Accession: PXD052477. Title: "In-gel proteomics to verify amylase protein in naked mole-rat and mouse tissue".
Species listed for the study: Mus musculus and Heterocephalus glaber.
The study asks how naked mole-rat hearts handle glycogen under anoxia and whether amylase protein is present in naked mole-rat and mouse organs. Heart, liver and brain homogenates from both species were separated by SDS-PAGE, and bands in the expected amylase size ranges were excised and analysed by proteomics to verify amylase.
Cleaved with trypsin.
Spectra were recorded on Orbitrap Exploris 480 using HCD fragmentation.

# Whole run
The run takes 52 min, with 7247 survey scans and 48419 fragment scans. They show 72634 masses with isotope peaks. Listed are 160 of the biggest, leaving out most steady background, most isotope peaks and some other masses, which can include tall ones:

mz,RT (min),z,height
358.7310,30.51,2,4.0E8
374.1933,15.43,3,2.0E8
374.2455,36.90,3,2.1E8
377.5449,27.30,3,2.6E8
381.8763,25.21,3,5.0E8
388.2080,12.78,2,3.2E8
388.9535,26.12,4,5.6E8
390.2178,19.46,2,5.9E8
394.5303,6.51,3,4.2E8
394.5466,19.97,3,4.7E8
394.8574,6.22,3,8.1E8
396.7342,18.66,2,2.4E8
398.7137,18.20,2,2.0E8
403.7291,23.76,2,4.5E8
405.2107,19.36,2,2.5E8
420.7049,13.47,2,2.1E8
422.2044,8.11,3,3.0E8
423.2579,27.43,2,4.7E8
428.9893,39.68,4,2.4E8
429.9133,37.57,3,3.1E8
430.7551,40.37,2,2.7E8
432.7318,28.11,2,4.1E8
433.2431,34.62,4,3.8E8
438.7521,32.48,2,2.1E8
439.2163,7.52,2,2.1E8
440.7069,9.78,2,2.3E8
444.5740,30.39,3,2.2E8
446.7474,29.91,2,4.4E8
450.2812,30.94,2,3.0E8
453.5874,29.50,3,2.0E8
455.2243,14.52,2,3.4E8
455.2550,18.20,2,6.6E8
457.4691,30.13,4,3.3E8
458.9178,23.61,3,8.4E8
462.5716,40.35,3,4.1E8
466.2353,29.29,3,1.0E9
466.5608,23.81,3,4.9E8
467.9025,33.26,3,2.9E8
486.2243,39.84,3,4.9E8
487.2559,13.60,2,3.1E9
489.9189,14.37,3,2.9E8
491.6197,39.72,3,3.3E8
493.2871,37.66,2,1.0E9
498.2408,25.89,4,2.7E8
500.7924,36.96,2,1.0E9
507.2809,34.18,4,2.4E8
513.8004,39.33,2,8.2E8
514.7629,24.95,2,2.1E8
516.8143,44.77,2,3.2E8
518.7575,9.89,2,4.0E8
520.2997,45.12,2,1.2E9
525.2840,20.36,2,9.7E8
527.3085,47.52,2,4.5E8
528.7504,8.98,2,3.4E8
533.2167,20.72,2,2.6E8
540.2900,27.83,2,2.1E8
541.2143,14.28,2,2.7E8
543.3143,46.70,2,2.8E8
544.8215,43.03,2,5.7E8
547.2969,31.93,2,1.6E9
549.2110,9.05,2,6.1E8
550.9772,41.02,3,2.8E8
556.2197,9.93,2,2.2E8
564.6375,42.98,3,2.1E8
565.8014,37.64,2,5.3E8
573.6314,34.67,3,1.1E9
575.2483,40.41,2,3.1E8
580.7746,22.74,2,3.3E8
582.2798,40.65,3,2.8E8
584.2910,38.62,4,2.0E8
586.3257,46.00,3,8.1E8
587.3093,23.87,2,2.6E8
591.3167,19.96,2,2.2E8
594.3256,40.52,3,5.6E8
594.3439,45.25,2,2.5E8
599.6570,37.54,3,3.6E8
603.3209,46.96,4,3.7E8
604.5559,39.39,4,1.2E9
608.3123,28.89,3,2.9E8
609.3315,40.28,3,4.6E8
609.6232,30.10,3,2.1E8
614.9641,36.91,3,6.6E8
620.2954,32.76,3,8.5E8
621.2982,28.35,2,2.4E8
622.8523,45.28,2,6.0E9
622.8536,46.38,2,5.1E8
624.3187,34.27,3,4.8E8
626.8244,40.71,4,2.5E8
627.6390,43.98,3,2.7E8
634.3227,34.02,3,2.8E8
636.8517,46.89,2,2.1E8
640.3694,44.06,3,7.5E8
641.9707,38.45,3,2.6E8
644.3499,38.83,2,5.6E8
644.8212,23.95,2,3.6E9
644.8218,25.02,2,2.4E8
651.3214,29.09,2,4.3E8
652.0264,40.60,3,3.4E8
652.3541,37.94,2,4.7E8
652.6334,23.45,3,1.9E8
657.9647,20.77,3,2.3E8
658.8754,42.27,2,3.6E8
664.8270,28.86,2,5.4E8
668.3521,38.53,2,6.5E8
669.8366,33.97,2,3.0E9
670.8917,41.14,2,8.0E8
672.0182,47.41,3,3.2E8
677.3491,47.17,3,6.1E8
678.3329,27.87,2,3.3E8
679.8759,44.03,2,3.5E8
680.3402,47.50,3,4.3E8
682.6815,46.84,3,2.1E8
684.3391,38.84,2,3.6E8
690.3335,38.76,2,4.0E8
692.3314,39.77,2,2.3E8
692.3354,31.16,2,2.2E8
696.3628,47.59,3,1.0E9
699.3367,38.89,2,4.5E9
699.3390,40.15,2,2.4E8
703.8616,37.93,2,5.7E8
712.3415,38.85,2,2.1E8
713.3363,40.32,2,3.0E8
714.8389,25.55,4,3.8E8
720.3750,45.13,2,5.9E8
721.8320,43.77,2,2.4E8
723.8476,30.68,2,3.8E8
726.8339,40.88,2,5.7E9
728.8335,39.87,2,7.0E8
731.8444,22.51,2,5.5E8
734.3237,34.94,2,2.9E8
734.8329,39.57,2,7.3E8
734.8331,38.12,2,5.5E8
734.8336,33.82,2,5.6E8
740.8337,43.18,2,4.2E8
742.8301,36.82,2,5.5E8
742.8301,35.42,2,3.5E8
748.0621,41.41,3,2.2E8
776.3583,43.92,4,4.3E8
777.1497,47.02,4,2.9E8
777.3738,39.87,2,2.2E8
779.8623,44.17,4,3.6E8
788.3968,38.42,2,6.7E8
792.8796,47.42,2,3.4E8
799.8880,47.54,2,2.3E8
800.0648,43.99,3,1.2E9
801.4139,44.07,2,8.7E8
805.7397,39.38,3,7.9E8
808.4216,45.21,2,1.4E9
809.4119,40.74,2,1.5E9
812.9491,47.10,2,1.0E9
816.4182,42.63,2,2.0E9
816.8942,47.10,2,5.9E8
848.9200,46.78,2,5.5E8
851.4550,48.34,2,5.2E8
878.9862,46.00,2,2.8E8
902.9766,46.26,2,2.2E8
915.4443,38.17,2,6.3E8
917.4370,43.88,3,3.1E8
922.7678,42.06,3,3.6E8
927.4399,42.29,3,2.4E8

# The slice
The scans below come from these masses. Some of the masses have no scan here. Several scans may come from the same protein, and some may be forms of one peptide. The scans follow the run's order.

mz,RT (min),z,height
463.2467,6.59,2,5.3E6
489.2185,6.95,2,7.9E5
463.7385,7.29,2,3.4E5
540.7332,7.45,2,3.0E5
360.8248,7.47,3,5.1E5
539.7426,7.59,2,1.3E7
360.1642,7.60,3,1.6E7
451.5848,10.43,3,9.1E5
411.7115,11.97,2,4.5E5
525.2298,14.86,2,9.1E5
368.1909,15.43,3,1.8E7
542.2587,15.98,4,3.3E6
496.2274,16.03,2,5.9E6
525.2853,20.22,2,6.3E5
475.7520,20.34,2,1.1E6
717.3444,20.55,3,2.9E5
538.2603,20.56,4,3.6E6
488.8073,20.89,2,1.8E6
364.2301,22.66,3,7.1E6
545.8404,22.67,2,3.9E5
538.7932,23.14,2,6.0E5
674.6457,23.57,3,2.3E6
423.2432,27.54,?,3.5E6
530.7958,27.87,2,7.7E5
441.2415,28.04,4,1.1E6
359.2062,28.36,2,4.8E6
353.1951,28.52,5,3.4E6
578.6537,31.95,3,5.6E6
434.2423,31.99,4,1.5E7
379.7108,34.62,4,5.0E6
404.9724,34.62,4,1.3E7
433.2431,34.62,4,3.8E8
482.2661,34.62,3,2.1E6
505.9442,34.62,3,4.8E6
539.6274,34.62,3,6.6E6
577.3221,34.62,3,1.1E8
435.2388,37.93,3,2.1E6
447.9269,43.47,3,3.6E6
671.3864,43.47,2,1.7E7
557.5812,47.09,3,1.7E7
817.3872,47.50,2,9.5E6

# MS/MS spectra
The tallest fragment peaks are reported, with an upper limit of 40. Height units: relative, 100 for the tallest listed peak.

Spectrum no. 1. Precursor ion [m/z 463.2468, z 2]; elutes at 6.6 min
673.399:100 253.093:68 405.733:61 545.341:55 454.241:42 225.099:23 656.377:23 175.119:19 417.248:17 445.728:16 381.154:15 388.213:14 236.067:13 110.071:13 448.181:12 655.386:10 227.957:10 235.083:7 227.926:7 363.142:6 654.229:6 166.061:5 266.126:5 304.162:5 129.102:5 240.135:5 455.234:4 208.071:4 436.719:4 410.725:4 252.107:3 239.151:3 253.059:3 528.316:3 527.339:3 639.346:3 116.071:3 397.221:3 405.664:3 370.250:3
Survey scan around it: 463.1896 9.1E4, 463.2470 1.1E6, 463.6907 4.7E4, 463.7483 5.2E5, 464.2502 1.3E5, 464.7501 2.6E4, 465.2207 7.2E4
Putative peptide: DHQKLER
Certainty: 99%
What each peak is:
110.071,H immonium
175.119,y1
225.099,a2
235.083,b2-H2O
253.093,b2
266.126,HQ internal
304.162,y2
363.142,b3-H2O
381.154,b3
397.221,y6-NH3²⁺
405.733,y6²⁺
417.248,y3
454.241,prec-H2O²⁺
528.316,y4-NH3
545.341,y4
655.386,y5-H2O
656.377,y5-NH3
673.399,y5

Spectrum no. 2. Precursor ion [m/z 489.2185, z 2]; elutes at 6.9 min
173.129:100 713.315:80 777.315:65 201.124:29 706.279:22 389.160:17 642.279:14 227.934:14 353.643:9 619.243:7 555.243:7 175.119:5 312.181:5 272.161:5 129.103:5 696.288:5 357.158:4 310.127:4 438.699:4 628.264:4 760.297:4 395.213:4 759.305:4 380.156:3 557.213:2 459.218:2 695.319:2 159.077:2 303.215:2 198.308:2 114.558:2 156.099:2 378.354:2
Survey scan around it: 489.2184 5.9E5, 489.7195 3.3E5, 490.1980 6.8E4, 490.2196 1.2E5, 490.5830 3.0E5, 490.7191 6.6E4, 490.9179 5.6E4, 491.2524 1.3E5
Putative peptide: TVASC[+57.0215]M[+15.9949]HR
Certainty: 99%
What each peak is:
159.077,AS internal
173.129,a2
175.119,y1
201.124,b2
272.161,b3
310.127,y4²⁺
312.181,y2
353.643,y5²⁺
380.156,y6-H2O²⁺
389.160,y6²⁺
395.213,y3-CH4SO
438.699,y7²⁺
459.218,y3
619.243,y4
642.279,y5-CH4SO
706.279,y5
713.315,y6-CH4SO
759.305,y6-H2O
760.297,y6-NH3
777.315,y6

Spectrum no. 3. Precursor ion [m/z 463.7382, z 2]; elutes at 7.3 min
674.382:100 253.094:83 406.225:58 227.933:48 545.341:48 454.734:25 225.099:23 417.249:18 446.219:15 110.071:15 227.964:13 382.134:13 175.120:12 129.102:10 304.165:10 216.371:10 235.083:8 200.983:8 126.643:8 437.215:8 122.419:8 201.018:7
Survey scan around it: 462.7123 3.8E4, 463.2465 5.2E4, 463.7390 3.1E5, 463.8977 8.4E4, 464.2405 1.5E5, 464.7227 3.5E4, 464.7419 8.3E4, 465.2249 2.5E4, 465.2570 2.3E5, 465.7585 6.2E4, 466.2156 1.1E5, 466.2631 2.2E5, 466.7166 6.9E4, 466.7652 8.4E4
Compared with scan 1, the neutral mass is about 0.98 Da heavier. Recurring here: that scan's b2, y1, y2, y3 and y4. Shifted by that mass, divided by the ion's charge: that scan's b3 to 382.134, y5 to 674.382, y6²⁺ to 406.225.
Putative peptide: DHQ[+0.9840]KLER
Certainty: 99%
What each peak is:
110.071,H immonium
175.120,y1
225.099,a2
235.083,b2-H2O
253.094,b2
304.165,y2
382.134,b3
406.225,y6²⁺
417.249,y3
454.734,prec-H2O²⁺
545.341,y4
674.382,y5

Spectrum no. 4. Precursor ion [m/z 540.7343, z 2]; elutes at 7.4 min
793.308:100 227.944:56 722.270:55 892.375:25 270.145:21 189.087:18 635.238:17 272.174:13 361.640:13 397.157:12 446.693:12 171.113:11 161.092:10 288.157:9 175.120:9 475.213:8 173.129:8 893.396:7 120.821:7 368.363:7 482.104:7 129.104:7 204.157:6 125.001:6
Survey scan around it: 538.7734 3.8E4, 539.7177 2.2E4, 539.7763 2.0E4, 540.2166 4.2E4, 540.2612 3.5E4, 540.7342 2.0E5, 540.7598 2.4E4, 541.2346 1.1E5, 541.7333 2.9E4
Relative to scan 2, this peptide measures about 103.03 Da heavier. Recurring here: scan 2's y1. Shifted by that mass, divided by the ion's charge: that scan's y4 to 722.270 (y5 here), y4²⁺ to 361.640 (y5²⁺ here).
Putative peptide: STVASC[+57.0215]M[+15.9949]H[+15.9949]R
Certainty: 90%
What each peak is:
161.092,a2
171.113,VA internal
175.120,y1
189.087,b2
270.145,b3-H2O
288.157,b3
361.640,y5²⁺
397.157,y6²⁺
446.693,y7²⁺
475.213,y3
635.238,y4
722.270,y5
793.308,y6
892.375,y7

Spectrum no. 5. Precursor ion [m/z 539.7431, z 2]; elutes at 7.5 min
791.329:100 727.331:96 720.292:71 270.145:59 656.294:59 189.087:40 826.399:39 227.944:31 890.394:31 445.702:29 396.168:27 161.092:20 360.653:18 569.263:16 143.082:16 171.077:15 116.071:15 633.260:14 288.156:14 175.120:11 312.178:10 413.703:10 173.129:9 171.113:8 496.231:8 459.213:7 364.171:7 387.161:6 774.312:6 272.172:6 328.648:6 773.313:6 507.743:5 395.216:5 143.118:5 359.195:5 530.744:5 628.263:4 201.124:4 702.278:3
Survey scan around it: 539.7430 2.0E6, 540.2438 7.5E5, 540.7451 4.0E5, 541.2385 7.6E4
Against scan 4, this peptide measures about 1.98 Da lighter. Shared peaks include scan 4's b2, b3 and y1. Moved by the same mass, divided by the ion's charge: scan 4's y4 to 633.260, y5 to 720.292, y5²⁺ to 360.653, y6 to 791.329, y6²⁺ to 396.168.
Putative peptide: STVASC[+71.0371]M[+15.9949]HR
Certainty: 90%
What each peak is:
143.118,VA-CO internal
161.092,a2
171.077,b2-H2O
171.113,VA internal
173.129,TV-CO internal
175.120,y1
189.087,b2
201.124,TV internal
270.145,b3-H2O
288.156,b3
312.178,y2
328.648,y5-CH4SO²⁺
359.195,b4
360.653,y5²⁺
364.171,y6-CH4SO²⁺
387.161,y6-H2O²⁺
395.216,y3-CH4SO
396.168,y6²⁺
413.703,y7-CH4SO²⁺
445.702,y7²⁺
459.213,y3
496.231,y8²⁺
507.743,prec-CH4SO²⁺
530.744,prec-H2O²⁺
569.263,y4-CH4SO
633.260,y4
656.294,y5-CH4SO
702.278,y5-H2O
720.292,y5
727.331,y6-CH4SO
773.313,y6-H2O
774.312,y6-NH3
791.329,y6
826.399,y7-CH4SO
890.394,y7

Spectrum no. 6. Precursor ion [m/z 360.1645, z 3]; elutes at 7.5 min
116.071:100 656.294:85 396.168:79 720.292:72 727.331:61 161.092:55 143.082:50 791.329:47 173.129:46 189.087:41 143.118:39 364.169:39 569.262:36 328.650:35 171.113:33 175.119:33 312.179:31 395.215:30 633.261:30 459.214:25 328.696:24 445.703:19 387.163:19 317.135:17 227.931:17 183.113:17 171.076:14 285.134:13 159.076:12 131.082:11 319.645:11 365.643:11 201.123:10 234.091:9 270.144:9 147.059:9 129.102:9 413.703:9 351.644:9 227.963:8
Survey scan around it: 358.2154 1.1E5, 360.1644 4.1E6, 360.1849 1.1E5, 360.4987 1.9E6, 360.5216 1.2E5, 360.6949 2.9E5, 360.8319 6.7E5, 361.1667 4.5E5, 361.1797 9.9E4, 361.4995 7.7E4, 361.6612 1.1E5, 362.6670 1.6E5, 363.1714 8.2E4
The same neutral mass as scan 5, at another charge and at about the same time. Recurring here: that scan's y1, y2, y3, y4, y5, y6, y6²⁺ and y7²⁺.
Putative peptide: STVASC[+71.0371]M[+15.9949]HR
Certainty: 90%
What each peak is:
131.082,AS-CO internal
143.118,VA-CO internal
159.076,AS internal
161.092,a2
171.076,b2-H2O
171.113,VA internal
173.129,TV-CO internal
175.119,y1
183.113,TV-H2O internal
189.087,b2
201.123,TV internal
270.144,b3-H2O
285.134,y4-CH4SO²⁺
312.179,y2
317.135,y4²⁺
351.644,y5-H2O²⁺
364.169,y6-CH4SO²⁺
387.163,y6-H2O²⁺
395.215,y3-CH4SO
396.168,y6²⁺
413.703,y7-CH4SO²⁺
445.703,y7²⁺
459.214,y3
569.262,y4-CH4SO
633.261,y4
656.294,y5-CH4SO
720.292,y5
727.331,y6-CH4SO
791.329,y6

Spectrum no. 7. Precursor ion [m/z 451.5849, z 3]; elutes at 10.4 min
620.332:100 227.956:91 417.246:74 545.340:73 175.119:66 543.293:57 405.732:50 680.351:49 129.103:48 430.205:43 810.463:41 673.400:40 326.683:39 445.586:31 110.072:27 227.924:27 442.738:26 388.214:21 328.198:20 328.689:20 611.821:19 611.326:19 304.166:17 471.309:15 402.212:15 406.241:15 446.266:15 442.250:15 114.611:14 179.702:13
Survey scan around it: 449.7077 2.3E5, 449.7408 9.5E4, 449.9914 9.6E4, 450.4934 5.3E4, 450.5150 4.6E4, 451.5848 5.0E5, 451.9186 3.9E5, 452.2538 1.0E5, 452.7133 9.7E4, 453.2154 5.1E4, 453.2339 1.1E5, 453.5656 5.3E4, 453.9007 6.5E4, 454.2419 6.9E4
Relative to scan 1, this peptide measures about 427.25 Da heavier. Shared peaks include that scan's y1, y2, y3, y4, y5 and y6²⁺. Shifted by that mass: that scan's b2 to 680.351 (b6 here).
Putative peptide: LSARDHQKLER
Certainty: 99%
What each peak is:
110.072,H immonium
175.119,y1
304.166,y2
328.198,y5-H2O²⁺
328.689,y5-NH3²⁺
405.732,y6²⁺
417.246,y3
430.205,SARD internal
445.586,prec-H2O³⁺
543.293,b5
545.340,y4
611.326,y10-H2O²⁺
611.821,y10-NH3²⁺
620.332,y10²⁺
673.400,y5
680.351,b6
810.463,y6

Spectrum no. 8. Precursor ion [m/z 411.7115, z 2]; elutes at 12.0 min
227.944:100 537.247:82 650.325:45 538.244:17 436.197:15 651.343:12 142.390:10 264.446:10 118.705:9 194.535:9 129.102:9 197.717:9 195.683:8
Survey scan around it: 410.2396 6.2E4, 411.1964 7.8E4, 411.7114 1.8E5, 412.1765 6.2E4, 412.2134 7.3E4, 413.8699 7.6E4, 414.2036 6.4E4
Putative peptide: ATITC[+57.0215]TR
Certainty: 95%
What each peak is:
436.197,y3
537.247,y4
650.325,y5

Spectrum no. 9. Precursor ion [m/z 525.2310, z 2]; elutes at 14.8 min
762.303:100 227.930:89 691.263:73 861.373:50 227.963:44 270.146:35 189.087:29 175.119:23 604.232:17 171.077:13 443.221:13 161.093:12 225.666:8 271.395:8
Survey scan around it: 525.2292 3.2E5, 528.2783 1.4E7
Compared with scan 4, this peptide measures about 31.01 Da lighter. Shared peaks include scan 4's b2. Shifted by that mass: that scan's y4 to 604.232, y5 to 691.263, y6 to 762.303, y7 to 861.373.
Putative peptide: STVASC[+57.0215]MHR[+0.9840]
Certainty: 55%
What each peak is:
161.093,a2
171.077,b2-H2O
189.087,b2
270.146,b3-H2O
604.232,y4
691.263,y5
762.303,y6
861.373,y7

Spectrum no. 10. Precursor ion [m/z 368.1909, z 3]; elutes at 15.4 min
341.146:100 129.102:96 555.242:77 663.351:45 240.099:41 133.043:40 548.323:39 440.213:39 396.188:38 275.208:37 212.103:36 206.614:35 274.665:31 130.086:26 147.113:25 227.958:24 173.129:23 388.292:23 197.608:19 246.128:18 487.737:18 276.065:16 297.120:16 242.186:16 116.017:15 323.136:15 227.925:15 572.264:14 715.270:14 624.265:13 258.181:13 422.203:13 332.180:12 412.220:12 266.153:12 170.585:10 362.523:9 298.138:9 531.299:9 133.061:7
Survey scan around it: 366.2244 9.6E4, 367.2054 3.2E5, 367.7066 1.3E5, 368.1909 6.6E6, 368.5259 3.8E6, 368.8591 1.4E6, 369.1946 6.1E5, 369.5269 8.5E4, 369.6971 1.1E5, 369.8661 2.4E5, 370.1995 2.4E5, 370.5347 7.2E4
Putative peptide: QET[-18.0106]VDC[+57.0215]LKK
Certainty: 65%
Next best: QE[-18.0106]TVDC[+57.0215]LKK [25%]
The site of the modification is ambiguous.
What each peak is, taking the likeliest candidate:
129.102,y1-H2O
130.086,y1-NH3
133.043,C(cam) immonium
147.113,y1
240.099,b2-H2O
242.186,LK internal
258.181,y2-NH3
266.153,y4-NH3²⁺
274.665,y4²⁺
275.208,y2
276.065,DC[+57.0215] internal
298.138,T[-18.0106]VD internal
323.136,b3-H2O
332.180,y5²⁺
341.146,b3
388.292,y3
412.220,a4
422.203,b4-H2O
440.213,b4
531.299,y4-NH3
548.323,y4
555.242,b5
663.351,y5
715.270,b6

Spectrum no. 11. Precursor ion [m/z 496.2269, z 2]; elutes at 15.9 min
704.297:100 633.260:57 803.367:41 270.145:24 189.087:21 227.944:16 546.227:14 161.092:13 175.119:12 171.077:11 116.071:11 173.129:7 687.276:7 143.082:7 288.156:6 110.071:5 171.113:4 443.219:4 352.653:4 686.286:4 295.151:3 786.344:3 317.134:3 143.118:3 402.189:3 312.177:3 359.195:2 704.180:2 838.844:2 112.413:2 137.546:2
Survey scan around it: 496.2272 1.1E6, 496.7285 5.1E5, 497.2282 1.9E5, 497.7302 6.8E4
Compared with scan 4, the neutral mass is about 89.01 Da lighter. Recurring here: scan 4's b2, b3 and y1. Moved by the same mass, divided by the ion's charge: scan 4's y4 to 546.227, y5 to 633.260, y5²⁺ to 317.134, y6 to 704.297, y6²⁺ to 352.653.
Putative peptide: STVASCMHR
Certainty: 99%
What each peak is:
110.071,H immonium
143.118,VA-CO internal
161.092,a2
171.077,b2-H2O
171.113,VA internal
175.119,y1
189.087,b2
270.145,b3-H2O
288.156,b3
295.151,y2-NH3
312.177,y2
317.134,y5²⁺
352.653,y6²⁺
359.195,b4
402.189,y7²⁺
443.219,y3
546.227,y4
633.260,y5
686.286,y6-H2O
687.276,y6-NH3
704.297,y6
786.344,y7-NH3
803.367,y7

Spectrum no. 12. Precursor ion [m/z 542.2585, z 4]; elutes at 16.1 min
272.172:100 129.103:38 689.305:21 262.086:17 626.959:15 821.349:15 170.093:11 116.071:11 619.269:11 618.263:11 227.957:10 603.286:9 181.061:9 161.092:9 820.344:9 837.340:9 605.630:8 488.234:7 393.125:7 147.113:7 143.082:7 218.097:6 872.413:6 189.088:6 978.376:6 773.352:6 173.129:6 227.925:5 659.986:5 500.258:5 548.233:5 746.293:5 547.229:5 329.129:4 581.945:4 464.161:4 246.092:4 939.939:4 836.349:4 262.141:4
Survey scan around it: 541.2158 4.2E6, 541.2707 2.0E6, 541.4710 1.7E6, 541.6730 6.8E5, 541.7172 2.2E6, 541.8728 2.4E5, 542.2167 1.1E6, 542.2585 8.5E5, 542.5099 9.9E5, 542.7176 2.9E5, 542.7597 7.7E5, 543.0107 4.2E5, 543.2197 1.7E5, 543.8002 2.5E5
Putative peptide: STVASC[+57.0215]M[+15.9949]HRQETVDC[+57.0215]LKK
Certainty: 60%
What each peak is:
129.103,y1-H2O
147.113,y1
161.092,a2
189.088,b2
603.286,y14³⁺
626.959,y15³⁺
659.986,y16³⁺
939.939,y15²⁺
Probably co-isolated: NM[+15.9949]MAAC[+57.0215]DPR, 2+, precursor 541.22. Ions: b2 262.086, y2 272.172, b3 393.125, y4 547.229, y6 689.305, y7 820.344

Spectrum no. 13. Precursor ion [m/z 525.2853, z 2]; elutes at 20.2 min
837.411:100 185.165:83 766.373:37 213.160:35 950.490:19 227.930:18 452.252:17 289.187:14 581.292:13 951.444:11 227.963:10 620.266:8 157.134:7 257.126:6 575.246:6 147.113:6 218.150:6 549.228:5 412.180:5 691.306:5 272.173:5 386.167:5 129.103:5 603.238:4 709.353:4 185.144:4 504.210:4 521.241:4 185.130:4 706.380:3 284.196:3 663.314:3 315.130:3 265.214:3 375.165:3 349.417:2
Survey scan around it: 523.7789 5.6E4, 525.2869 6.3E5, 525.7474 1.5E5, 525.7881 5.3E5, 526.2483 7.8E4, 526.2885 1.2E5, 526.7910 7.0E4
Putative peptide: VLAGQEYAAK
Certainty: 99%
What each peak is:
129.103,y1-H2O
147.113,y1
157.134,LA-CO internal
185.130,LA internal
185.165,a2
213.160,b2
218.150,y2
257.126,AGQ internal
284.196,b3
289.187,y3
315.130,GQE internal
386.167,AGQE internal
452.252,y4
581.292,y5
709.353,y6
766.373,y7
837.411,y8
950.490,y9

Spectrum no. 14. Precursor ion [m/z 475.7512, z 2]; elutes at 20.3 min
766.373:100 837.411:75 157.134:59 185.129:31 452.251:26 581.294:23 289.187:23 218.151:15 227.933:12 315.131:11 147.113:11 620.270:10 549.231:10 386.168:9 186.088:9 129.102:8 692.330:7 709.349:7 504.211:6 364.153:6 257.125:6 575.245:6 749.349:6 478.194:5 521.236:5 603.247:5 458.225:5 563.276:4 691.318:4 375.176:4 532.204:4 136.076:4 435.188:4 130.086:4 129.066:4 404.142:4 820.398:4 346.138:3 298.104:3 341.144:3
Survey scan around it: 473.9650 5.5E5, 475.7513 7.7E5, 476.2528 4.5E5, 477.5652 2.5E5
Against scan 13, the neutral mass is about 99.07 Da lighter. Recurring here: that scan's y1, y2, y3, y4, y5, y6, y7 and y8. Shifted by that mass: that scan's b3 to 185.129 (b2 here).
Putative peptide: LAGQEYAAK
Certainty: 99%
What each peak is:
129.066,AG internal
129.102,y1-H2O
130.086,y1-NH3
136.076,Y immonium
147.113,y1
157.134,a2
185.129,b2
186.088,GQ internal
218.151,y2
257.125,AGQ internal
289.187,y3
315.131,GQE internal
346.138,EYA-H2O internal
364.153,EYA internal
375.176,y7-NH3²⁺
386.168,AGQE internal
435.188,EYAA internal
452.251,y4
478.194,GQEY internal
581.294,y5
692.330,y6-NH3
709.349,y6
749.349,y7-NH3
766.373,y7
837.411,y8

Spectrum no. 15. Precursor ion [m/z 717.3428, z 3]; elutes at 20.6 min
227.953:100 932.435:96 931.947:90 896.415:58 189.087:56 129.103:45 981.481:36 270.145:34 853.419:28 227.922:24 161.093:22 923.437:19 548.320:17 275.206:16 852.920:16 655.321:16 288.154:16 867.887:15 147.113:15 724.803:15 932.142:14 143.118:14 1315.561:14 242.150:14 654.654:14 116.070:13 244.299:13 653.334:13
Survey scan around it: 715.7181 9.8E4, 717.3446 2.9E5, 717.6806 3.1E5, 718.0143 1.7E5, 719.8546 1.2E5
Compared with scan 11, this peptide measures about 1158.57 Da heavier. The peaks in common include scan 11's b2 and b3. Shifted by that mass, divided by the ion's charge: scan 11's y5²⁺ to 896.415 (y14²⁺ here), y6²⁺ to 931.947 (y15²⁺ here), y7²⁺ to 981.481 (y16²⁺ here).
Putative peptide: STVASC[+57.0215]MHRQETVDC[+57.0215]LKK
Certainty: 90%
What each peak is:
129.103,y1-H2O
147.113,y1
161.093,a2
189.087,b2
270.145,b3-H2O
275.206,y2
288.154,b3
548.320,y4
654.654,y16³⁺
896.415,y14²⁺
923.437,y15-NH3²⁺
931.947,y15²⁺
981.481,y16²⁺

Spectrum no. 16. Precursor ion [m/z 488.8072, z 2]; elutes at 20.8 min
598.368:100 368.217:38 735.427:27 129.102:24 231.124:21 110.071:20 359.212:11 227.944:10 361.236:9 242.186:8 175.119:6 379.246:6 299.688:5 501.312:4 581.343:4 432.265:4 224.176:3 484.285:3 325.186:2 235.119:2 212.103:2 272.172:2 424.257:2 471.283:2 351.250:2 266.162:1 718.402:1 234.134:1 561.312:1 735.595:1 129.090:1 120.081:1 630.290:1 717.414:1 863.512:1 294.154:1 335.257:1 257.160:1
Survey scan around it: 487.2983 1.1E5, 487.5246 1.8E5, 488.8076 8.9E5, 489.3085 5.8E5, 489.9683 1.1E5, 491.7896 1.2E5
Putative peptide: LKHPNIVR
Certainty: 95%
What each peak is:
110.071,H immonium
175.119,y1
212.103,PN internal
224.176,b2-H2O
235.119,HP internal
242.186,b2
257.160,y2-NH3
266.162,KH internal
299.688,y5²⁺
325.186,PNI internal
351.250,a3
361.236,b3-H2O
368.217,y6²⁺
379.246,b3
424.257,PNIV internal
432.265,y7²⁺
484.285,y4-NH3
501.312,y4
581.343,y5-NH3
598.368,y5
718.402,y6-NH3
735.427,y6

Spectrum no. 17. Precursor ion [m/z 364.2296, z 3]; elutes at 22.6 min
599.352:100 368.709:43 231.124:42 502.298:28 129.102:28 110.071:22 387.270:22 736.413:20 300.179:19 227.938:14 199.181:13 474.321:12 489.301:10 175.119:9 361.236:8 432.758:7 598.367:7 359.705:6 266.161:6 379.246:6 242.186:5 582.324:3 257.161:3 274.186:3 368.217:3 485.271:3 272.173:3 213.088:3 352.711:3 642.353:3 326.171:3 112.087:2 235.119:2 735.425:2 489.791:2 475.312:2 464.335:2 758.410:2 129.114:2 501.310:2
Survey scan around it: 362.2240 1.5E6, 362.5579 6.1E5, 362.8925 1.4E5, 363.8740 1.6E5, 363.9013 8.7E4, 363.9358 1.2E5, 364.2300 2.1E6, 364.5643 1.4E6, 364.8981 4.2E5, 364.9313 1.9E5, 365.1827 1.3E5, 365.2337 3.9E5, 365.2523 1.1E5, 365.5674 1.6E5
Putative peptide: LLKHPN[+0.9840]IVR
Certainty: 99%
What each peak is:
110.071,H immonium
112.087,R-NH3 immonium
129.114,R immonium
175.119,y1
199.181,a2
213.088,PN[+0.9840] internal
235.119,HP internal
242.186,LK internal
257.161,y2-NH3
266.161,KH internal
274.186,y2
300.179,y5²⁺
326.171,PN[+0.9840]I internal
352.711,b6²⁺
368.709,y6²⁺
379.246,LKH internal
387.270,y3
432.758,y7²⁺
474.321,b4-H2O
485.271,y4-NH3
489.301,y8²⁺
502.298,y4
582.324,y5-NH3
599.352,y5
736.413,y6

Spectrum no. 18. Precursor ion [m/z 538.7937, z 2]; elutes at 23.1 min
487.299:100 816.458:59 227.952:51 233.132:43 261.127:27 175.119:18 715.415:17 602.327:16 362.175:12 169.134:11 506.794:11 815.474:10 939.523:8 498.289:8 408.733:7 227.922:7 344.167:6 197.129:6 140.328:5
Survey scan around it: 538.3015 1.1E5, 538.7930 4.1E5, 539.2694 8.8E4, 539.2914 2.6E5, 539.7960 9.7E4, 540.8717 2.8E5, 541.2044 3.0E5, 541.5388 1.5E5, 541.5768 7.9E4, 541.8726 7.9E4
Putative peptide: M[+15.9949]LTIN[+0.9840]PSKR
Certainty: 99%
What each peak is:
175.119,y1
197.129,b2-CH4SO
233.132,a2
261.127,b2
344.167,b3-H2O
362.175,b3
408.733,y7²⁺
487.299,y4
506.794,prec-CH4SO²⁺
602.327,y5
715.415,y6
816.458,y7

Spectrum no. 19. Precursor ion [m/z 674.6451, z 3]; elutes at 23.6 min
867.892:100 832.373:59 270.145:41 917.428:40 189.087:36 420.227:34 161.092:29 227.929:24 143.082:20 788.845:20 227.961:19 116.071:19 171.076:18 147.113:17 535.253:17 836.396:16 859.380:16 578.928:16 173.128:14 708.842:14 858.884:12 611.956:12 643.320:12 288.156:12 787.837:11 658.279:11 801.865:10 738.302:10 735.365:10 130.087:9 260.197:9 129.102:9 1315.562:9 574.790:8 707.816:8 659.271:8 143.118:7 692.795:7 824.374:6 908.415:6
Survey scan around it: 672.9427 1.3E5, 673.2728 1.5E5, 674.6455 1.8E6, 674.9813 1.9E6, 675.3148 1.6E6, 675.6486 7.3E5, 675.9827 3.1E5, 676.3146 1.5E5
Against scan 15, the neutral mass is about 128.09 Da lighter. Recurring here: scan 15's b2, b3 and y1. Shifted by that mass, divided by the ion's charge: scan 15's y4 to 420.227 (y3 here), y14²⁺ to 832.373 (y13²⁺ here), y15²⁺ to 867.892 (y14²⁺ here), y16²⁺ to 917.428 (y15²⁺ here), y16³⁺ to 611.956 (y15³⁺ here).
Putative peptide: STVASC[+57.0215]MHRQETVDC[+57.0215]LK
Certainty: 99%
What each peak is:
129.102,y1-H2O
130.087,y1-NH3
147.113,y1
161.092,a2
171.076,b2-H2O
189.087,b2
260.197,y2
270.145,b3-H2O
288.156,b3
420.227,y3
535.253,y4
574.790,y9²⁺
578.928,y14³⁺
611.956,y15³⁺
643.320,y10²⁺
708.842,y11²⁺
735.365,y6
832.373,y13²⁺
858.884,y14-H2O²⁺
859.380,y14-NH3²⁺
867.892,y14²⁺
908.415,y15-H2O²⁺
917.428,y15²⁺

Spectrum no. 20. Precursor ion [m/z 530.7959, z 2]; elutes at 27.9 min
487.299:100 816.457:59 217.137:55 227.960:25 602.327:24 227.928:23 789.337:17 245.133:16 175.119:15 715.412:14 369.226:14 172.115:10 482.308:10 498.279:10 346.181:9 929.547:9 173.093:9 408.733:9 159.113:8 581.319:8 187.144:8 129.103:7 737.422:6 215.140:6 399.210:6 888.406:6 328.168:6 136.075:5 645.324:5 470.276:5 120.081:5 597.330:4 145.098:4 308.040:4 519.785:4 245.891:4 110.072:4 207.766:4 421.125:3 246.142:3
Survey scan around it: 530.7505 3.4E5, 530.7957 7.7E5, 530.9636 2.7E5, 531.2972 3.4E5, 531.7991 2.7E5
Compared with scan 18, the neutral mass is about 16.00 Da lighter. Recurring here: that scan's y1, y4, y5, y6, y7 and y7²⁺. Moved by the same mass: that scan's b2 to 245.133, b3 to 346.181.
Putative peptide: MLTIN[+0.9840]PSKR
Certainty: 99%
What each peak is:
175.119,y1
187.144,LT-CO internal
215.140,LT internal
217.137,a2
245.133,b2
328.168,b3-H2O
346.181,b3
408.733,y7²⁺
470.276,y4-NH3
487.299,y4
602.327,y5
715.412,y6
816.457,y7
929.547,y8

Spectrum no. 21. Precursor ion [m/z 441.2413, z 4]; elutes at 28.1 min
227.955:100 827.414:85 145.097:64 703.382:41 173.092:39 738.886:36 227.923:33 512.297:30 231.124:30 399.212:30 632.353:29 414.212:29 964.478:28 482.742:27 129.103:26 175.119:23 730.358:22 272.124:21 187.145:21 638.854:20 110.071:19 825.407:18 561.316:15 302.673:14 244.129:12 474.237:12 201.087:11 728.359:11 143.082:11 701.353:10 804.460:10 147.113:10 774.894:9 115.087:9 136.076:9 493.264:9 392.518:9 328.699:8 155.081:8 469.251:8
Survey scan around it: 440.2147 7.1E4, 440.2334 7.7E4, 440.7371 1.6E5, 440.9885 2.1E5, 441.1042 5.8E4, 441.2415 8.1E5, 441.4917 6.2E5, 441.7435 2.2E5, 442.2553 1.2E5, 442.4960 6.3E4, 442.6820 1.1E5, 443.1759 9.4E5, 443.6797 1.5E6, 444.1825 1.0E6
Putative peptide: ITAAEALKHPW[+31.9898]ISHR
Certainty: 90%
What each peak is:
110.071,H immonium
115.087,AA-CO internal
143.082,AA internal
145.097,TA-CO internal
155.081,TA-H2O internal
173.092,TA internal
175.119,y1
187.145,a2
201.087,AE internal
244.129,y5³⁺
272.124,AAE internal
399.212,y3
414.212,y6²⁺
469.251,y11³⁺
474.237,y7-NH3²⁺
482.742,y7²⁺
512.297,y4
638.854,y10²⁺
703.382,y11²⁺
730.358,y5
738.886,y12²⁺
827.414,y6
964.478,y7

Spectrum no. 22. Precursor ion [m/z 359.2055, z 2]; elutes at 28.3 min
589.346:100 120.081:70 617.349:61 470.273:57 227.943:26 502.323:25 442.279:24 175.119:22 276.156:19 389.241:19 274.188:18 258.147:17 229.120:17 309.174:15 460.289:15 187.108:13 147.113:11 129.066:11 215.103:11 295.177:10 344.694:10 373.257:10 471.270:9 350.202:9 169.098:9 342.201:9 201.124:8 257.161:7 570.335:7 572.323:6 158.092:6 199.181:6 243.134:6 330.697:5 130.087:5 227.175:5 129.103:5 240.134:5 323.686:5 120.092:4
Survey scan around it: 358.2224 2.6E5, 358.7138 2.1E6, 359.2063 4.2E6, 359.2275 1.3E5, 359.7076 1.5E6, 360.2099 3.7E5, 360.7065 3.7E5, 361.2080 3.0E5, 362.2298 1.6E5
Putative peptide: GAFS[-18.0106]VVR
Certainty: 85%
What each peak is:
120.081,F immonium
129.066,b2
158.092,y1-NH3
169.098,S[-18.0106]V internal
175.119,y1
257.161,y2-NH3
274.188,y2
295.177,y5²⁺
330.697,y6²⁺
350.202,prec-H2O²⁺
373.257,y3
442.279,y4
572.323,y5-NH3
589.346,y5

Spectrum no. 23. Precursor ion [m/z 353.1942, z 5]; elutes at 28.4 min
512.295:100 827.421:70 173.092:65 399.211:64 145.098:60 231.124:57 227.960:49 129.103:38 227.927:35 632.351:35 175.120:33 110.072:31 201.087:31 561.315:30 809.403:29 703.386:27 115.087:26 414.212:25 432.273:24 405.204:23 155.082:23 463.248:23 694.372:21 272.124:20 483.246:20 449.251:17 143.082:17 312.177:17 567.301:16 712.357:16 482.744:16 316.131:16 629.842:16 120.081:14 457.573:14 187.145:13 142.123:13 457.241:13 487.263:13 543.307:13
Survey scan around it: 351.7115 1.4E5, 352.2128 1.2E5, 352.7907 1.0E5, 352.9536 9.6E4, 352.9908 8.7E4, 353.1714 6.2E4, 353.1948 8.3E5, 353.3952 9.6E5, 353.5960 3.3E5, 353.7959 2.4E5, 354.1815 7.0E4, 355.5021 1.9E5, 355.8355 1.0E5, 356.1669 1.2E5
Putative peptide: ITAAEALKHPW[+31.9898]ISHR
Certainty: 40%
What each peak is:
110.072,H immonium
175.120,y1
187.145,a2
272.124,AAE internal
312.177,y2
399.211,y3
405.204,y6-H2O²⁺
414.212,y6²⁺
482.744,y7²⁺
512.295,y4
629.842,y10-H2O²⁺
694.372,y11-H2O²⁺
712.357,y5-H2O
809.403,y6-H2O
827.421,y6

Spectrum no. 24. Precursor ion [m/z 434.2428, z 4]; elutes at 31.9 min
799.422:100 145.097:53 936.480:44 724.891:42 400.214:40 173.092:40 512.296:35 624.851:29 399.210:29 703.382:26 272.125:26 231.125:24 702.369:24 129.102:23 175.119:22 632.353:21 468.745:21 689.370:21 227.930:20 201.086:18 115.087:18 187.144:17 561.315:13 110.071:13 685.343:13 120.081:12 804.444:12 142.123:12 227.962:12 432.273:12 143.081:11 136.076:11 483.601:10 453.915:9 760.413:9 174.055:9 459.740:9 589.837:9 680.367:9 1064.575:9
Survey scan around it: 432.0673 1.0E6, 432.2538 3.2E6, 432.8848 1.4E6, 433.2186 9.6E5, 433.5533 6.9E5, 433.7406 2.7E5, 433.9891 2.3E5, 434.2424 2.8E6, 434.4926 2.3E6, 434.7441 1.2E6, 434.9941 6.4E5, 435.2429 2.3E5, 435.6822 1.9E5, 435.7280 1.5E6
Compared with scan 21, the neutral mass is about 27.99 Da lighter. Recurring here: that scan's y1, y3 and y4. Shifted by that mass, divided by the ion's charge: that scan's y5 to 702.369, y6 to 799.422, y6²⁺ to 400.214, y7 to 936.480, y7²⁺ to 468.745.
Putative peptide: ITAAEALKHPW[+3.9949]ISHR
Certainty: 90%
What each peak is:
110.071,H immonium
115.087,AA-CO internal
143.081,AA internal
145.097,TA-CO internal
173.092,TA internal
175.119,y1
187.144,a2
201.086,AE internal
272.125,AAE internal
399.210,y3
400.214,y6²⁺
459.740,y7-H2O²⁺
468.745,y7²⁺
483.601,y12³⁺
512.296,y4
624.851,y10²⁺
680.367,y11-H2O²⁺
685.343,y5-NH3
689.370,y11²⁺
702.369,y5
703.382,b13-NH3²⁺
724.891,y12²⁺
760.413,y13²⁺
799.422,y6
936.480,y7
1064.575,y8

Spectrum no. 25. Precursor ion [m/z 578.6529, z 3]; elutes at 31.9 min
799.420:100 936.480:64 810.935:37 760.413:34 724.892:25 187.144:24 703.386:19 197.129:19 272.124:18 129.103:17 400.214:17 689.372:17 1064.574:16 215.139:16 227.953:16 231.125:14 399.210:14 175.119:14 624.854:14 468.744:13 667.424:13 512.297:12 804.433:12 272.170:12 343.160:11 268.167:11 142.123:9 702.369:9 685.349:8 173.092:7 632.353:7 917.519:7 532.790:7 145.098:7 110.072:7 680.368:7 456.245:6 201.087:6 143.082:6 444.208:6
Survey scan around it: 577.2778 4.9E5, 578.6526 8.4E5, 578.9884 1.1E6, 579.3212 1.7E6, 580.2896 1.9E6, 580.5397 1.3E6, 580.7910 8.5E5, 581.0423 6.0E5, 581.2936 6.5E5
The same neutral mass as scan 24, at another charge and at about the same time. Shared peaks include that scan's y6²⁺, y7, y7²⁺, y8, y10²⁺, y11²⁺, y12²⁺ and y13²⁺.
Putative peptide: ITAAEALKHPW[+3.9949]ISHR
Certainty: 90%
What each peak is:
110.072,H immonium
143.082,AA internal
145.098,TA-CO internal
173.092,TA internal
175.119,y1
187.144,a2
197.129,b2-H2O
201.087,AE internal
215.139,b2
268.167,b3-H2O
272.124,AAE internal
343.160,AAEA internal
399.210,y3
400.214,y6²⁺
468.744,y7²⁺
512.297,y4
532.790,y8²⁺
624.854,y10²⁺
680.368,y11-H2O²⁺
685.349,y5-NH3
689.372,y11²⁺
702.369,y5
724.892,y12²⁺
760.413,y13²⁺
799.420,y6
810.935,y14²⁺
917.519,b9-H2O
936.480,y7
1064.574,y8

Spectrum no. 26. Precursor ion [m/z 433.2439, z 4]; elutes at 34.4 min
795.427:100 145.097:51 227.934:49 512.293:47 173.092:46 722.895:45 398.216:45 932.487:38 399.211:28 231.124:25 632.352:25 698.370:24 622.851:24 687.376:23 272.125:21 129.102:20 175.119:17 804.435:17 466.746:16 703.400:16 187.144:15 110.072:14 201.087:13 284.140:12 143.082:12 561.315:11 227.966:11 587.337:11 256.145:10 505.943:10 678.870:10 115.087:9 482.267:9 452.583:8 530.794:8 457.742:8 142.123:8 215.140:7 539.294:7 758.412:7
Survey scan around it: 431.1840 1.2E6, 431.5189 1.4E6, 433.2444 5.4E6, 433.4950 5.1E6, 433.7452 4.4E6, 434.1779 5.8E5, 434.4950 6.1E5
Against scan 25, the neutral mass is about 3.99 Da lighter. Recurring here: that scan's b2, y1, y3 and y4. Shifted by that mass, divided by the ion's charge: that scan's y5 to 698.370, y6 to 795.427, y6²⁺ to 398.216, y7 to 932.487, y7²⁺ to 466.746.
Putative peptide: ITAAEALKHPWISHR
Certainty: 99%
What each peak is:
110.072,H immonium
115.087,AA-CO internal
143.082,AA internal
145.097,TA-CO internal
173.092,TA internal
175.119,y1
187.144,a2
201.087,AE internal
215.140,b2
256.145,PW-CO internal
272.125,AAE internal
284.140,PW internal
398.216,y6²⁺
399.211,y3
457.742,y7-H2O²⁺
466.746,y7²⁺
482.267,y12³⁺
505.943,y13³⁺
512.293,y4
530.794,y8²⁺
587.337,y9²⁺
622.851,y10²⁺
678.870,y11-NH3²⁺
687.376,y11²⁺
698.370,y5
722.895,y12²⁺
758.412,y13²⁺
795.427,y6
932.487,y7

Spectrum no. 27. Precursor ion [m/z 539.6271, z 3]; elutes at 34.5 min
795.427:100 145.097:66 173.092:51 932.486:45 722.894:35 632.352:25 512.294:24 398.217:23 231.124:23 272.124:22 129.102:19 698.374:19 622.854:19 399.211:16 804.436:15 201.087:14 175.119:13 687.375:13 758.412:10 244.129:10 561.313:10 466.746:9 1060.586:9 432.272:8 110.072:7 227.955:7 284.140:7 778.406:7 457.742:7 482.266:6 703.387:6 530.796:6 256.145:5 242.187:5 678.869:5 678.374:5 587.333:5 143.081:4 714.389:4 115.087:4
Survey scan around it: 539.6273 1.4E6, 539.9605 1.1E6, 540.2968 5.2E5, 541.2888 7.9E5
Against scan 26, the neutral mass is about 113.09 Da lighter. The two peak together, so the shorter may have broken off the longer in the ion source. Shared peaks include that scan's y7²⁺, y8²⁺, y9²⁺, y10²⁺, y11²⁺, y12²⁺, y12³⁺ and y13²⁺.
Putative peptide: TAAEALKHPWISHR
Certainty: 99%
What each peak is:
110.072,H immonium
115.087,AA-CO internal
143.081,AA internal
145.097,a2
173.092,b2
175.119,y1
201.087,AE internal
242.187,LK internal
244.129,b3
256.145,PW-CO internal
272.124,AAE internal
284.140,PW internal
398.217,y6²⁺
399.211,y3
457.742,y7-H2O²⁺
466.746,y7²⁺
482.266,y12³⁺
512.294,y4
530.796,y8²⁺
587.333,y9²⁺
622.854,y10²⁺
678.374,y11-H2O²⁺
678.869,y11-NH3²⁺
687.375,y11²⁺
698.374,y5
722.894,y12²⁺
758.412,y13²⁺
778.406,y6-NH3
795.427,y6
804.436,b8-H2O
932.486,y7
1060.586,y8

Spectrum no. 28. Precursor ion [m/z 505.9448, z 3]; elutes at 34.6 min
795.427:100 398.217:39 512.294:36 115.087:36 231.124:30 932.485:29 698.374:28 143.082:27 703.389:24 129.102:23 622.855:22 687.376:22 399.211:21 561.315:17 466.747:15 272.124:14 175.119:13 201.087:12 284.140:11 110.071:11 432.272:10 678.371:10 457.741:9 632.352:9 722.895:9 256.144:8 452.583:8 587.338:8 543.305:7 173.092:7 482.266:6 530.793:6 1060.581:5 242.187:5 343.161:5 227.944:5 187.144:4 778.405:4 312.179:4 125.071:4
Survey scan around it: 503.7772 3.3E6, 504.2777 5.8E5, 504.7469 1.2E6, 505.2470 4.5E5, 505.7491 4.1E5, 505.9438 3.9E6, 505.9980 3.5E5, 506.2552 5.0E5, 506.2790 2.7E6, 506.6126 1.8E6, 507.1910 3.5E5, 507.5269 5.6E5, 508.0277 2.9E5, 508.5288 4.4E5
Relative to scan 27, this peptide measures about 101.05 Da lighter. The two peak together, so the shorter may have broken off the longer in the ion source. Recurring here: scan 27's y7²⁺, y8, y8²⁺, y9²⁺, y10²⁺, y11²⁺, y12²⁺ and y12³⁺. Moved by the same mass: scan 27's b3 to 143.082 (b2 here).
Putative peptide: AAEALKHPWISHR
Certainty: 99%
What each peak is:
110.071,H immonium
115.087,a2
125.071,b2-H2O
143.082,b2
173.092,AE-CO internal
175.119,y1
201.087,AE internal
242.187,LK internal
256.144,PW-CO internal
272.124,b3
284.140,PW internal
312.179,y2
343.161,b4
398.217,y6²⁺
399.211,y3
457.741,y7-H2O²⁺
466.747,y7²⁺
482.266,y12³⁺
512.294,y4
530.793,y8²⁺
587.338,y9²⁺
622.855,y10²⁺
678.371,y11-H2O²⁺
687.376,y11²⁺
698.374,y5
703.389,b7-H2O
722.895,y12²⁺
778.405,y6-NH3
795.427,y6
932.485,y7
1060.581,y8

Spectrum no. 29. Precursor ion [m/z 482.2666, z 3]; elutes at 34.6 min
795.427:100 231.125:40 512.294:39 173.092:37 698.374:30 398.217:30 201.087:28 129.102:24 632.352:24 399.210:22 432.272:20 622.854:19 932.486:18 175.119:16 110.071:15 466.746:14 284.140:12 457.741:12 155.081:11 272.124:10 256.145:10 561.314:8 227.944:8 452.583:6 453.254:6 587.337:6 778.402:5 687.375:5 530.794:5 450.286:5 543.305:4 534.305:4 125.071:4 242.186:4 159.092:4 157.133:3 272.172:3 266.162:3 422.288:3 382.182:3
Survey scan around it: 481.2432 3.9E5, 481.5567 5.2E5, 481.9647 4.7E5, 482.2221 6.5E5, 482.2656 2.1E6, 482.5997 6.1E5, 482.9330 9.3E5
Relative to scan 28, this peptide measures about 71.03 Da lighter. The two peak together, so the shorter may have broken off the longer in the ion source. Recurring here: scan 28's y6, y6²⁺, y7, y7²⁺, y8²⁺, y9²⁺, y10²⁺ and y11²⁺. Moved by the same mass: that scan's b3 to 201.087 (b2 here), b4 to 272.124 (b3 here).
Putative peptide: AEALKHPWISHR
Certainty: 99%
What each peak is:
110.071,H immonium
159.092,W immonium
173.092,a2
175.119,y1
201.087,b2
242.186,LK internal
256.145,PW-CO internal
266.162,KH internal
272.124,b3
284.140,PW internal
382.182,y3-NH3
398.217,y6²⁺
399.210,y3
450.286,ALKH internal
457.741,y7-H2O²⁺
466.746,y7²⁺
512.294,y4
530.794,y8²⁺
587.337,y9²⁺
622.854,y10²⁺
632.352,b6-H2O
687.375,y11²⁺
698.374,y5
778.402,y6-NH3
795.427,y6
932.486,y7

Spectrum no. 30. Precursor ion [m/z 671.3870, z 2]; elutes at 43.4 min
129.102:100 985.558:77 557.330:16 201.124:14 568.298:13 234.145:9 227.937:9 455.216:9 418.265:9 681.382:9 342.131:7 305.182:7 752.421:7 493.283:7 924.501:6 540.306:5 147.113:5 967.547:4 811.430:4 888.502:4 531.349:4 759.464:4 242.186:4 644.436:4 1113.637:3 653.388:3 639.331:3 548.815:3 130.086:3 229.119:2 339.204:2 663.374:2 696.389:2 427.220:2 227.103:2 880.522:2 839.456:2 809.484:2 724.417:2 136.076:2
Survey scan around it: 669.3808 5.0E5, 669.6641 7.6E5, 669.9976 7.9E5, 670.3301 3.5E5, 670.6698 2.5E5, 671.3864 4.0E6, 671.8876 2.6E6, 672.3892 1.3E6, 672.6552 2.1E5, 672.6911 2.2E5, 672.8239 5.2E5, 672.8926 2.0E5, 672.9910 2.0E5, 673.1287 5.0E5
Putative peptide: DLKPEN[+0.9840]LLLASK
Certainty: 99%
What each peak is:
129.102,y1-H2O
130.086,y1-NH3
147.113,y1
201.124,a2
227.103,PE internal
229.119,b2
234.145,y2
242.186,LK internal
305.182,y3
339.204,b3-H2O
342.131,PEN[+0.9840] internal
418.265,y4
455.216,PEN[+0.9840]L internal
493.283,y9²⁺
531.349,y5
548.815,y10-NH3²⁺
557.330,y10²⁺
568.298,PEN[+0.9840]LL internal
644.436,y6
681.382,PEN[+0.9840]LLL internal
759.464,y7
811.430,b7
888.502,y8
924.501,b8
967.547,y9-H2O
985.558,y9

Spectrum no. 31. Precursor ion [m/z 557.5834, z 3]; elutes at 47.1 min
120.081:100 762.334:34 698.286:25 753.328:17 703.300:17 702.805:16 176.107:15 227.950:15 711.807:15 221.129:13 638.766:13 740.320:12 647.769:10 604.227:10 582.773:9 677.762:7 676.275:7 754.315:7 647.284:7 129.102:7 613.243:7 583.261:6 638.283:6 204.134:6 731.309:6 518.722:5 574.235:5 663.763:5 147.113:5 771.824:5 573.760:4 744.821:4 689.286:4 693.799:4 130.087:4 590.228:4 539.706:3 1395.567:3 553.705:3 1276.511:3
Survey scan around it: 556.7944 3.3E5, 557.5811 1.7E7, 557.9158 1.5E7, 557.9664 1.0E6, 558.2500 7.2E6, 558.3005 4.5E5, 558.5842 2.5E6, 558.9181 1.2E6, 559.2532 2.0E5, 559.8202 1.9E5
Putative peptide: FTEEYQLFEELGK and a potassium ion in place of a proton (+37.956 Da), position not fixed by the fragments
Certainty: 90%
What each peak is:
120.081,F immonium
129.102,y1-H2O
130.087,y1-NH3
147.113,y1
204.134,y2
221.129,a2
573.760,y9-H2O²⁺
582.773,y9²⁺
638.283,y10-H2O²⁺
647.284,y10²⁺
702.805,y11-H2O²⁺
703.300,y11-NH3²⁺
711.807,y11²⁺
753.328,y12-H2O²⁺
762.334,y12²⁺

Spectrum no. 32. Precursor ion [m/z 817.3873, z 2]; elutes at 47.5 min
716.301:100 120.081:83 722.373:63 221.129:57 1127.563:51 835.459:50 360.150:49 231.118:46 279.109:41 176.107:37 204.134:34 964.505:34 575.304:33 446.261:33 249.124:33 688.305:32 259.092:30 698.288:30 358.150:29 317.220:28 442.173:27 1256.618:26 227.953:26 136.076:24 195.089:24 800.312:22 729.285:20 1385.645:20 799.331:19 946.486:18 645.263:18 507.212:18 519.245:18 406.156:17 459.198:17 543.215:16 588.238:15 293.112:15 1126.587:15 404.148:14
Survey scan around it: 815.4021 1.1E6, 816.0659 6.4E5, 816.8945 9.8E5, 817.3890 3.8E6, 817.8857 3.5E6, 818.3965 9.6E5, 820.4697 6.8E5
Putative peptide: FTEEYQ[+0.9840]LFEELGK
Certainty: 99%
What each peak is:
120.081,F immonium
136.076,Y immonium
204.134,y2
221.129,a2
249.124,b2
259.092,EE internal
293.112,EY internal
317.220,y3
446.261,y4
507.212,b4
519.245,Q[+0.9840]LFE internal
575.304,y5
722.373,y6
835.459,y7
946.486,y8-H2O
964.505,y8
1127.563,y9
1256.618,y10
1385.645,y11

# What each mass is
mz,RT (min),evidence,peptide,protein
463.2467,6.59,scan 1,DHQKLER,Camk2a (or a close relative)
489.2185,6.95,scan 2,TVASC[+57.0215]M[+15.9949]HR,Camk2a
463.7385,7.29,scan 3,DHQ[+0.9840]KLER,Camk2a (or a close relative)
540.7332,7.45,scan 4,STVASC[+57.0215]M[+15.9949]H[+15.9949]R,Camk2a
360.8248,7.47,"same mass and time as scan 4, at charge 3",STVASC[+57.0215]M[+15.9949]H[+15.9949]R,Camk2a
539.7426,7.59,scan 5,STVASC[+71.0371]M[+15.9949]HR,Camk2a
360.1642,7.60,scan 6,STVASC[+71.0371]M[+15.9949]HR,Camk2a
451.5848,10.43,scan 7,LSARDHQKLER,Camk2a (or a close relative)
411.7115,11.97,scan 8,ATITC[+57.0215]TR,Camk2a
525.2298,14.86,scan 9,STVASC[+57.0215]MHR[+0.9840] (uncertain),"Camk2a, if the peptide is right"
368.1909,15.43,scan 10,QET[-18.0106]VDC[+57.0215]LKK (site uncertain),Camk2a (or a close relative)
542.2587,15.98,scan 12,STVASC[+57.0215]M[+15.9949]HRQETVDC[+57.0215]LKK (uncertain),"Camk2a, if the peptide is right"
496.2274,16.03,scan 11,STVASCMHR,Camk2a
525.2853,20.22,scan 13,VLAGQEYAAK,Camk2a
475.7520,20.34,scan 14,LAGQEYAAK,Camk2a
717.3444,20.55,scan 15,STVASC[+57.0215]MHRQETVDC[+57.0215]LKK,Camk2a
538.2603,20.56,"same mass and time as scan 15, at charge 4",STVASC[+57.0215]MHRQETVDC[+57.0215]LKK,Camk2a
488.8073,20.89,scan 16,LKHPNIVR,Camk2a (or a close relative)
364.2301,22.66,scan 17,LLKHPN[+0.9840]IVR,Camk2a (or a close relative)
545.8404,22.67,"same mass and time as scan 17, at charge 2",LLKHPN[+0.9840]IVR,Camk2a (or a close relative)
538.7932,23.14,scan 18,M[+15.9949]LTIN[+0.9840]PSKR,Camk2a
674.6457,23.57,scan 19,STVASC[+57.0215]MHRQETVDC[+57.0215]LK,Camk2a
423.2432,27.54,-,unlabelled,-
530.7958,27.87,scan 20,MLTIN[+0.9840]PSKR,Camk2a
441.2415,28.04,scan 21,ITAAEALKHPW[+31.9898]ISHR,Camk2a
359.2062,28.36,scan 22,GAFS[-18.0106]VVR,Camk2a (or a close relative)
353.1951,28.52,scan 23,ITAAEALKHPW[+31.9898]ISHR (only a guess),"Camk2a, if the peptide is right"
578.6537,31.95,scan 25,ITAAEALKHPW[+3.9949]ISHR,Camk2a
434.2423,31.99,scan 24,ITAAEALKHPW[+3.9949]ISHR,Camk2a
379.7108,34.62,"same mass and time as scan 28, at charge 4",AAEALKHPWISHR,Camk2a
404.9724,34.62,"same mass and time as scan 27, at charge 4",TAAEALKHPWISHR,Camk2a
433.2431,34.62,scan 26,ITAAEALKHPWISHR,Camk2a
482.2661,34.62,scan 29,AEALKHPWISHR,Camk2a
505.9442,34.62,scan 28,AAEALKHPWISHR,Camk2a
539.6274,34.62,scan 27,TAAEALKHPWISHR,Camk2a
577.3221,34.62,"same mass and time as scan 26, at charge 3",ITAAEALKHPWISHR,Camk2a
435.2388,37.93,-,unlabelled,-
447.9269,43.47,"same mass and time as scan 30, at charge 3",DLKPEN[+0.9840]LLLASK,Camk2a (or a close relative)
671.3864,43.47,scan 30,DLKPEN[+0.9840]LLLASK,Camk2a (or a close relative)
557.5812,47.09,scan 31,FTEEYQLFEELGK with a potassium ion in place of a proton (+37.956 Da) (unlocalised),Camk2a
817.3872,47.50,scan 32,FTEEYQ[+0.9840]LFEELGK,Camk2a

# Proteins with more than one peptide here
- Scans 1, 2, 3, 4, 5, 6, 7, 8, 10, 11, 13, 14, 15, 16, 17, 18, 19, 20, 21, 22, 24, 25, 26, 27, 28, 29, 30, 31 and 32: 20 peptides of Calcium/calmodulin-dependent protein kinase type II subunit alpha (Camk2a, P11798, Mus musculus). These scans cover residues 2-28, 33-42, 49-59, 66-74, 135-146 and 251-292 of its 478 residues. 7 of the peptides could also come from a close relative. Scans 9, 12 and 23 may belong here too.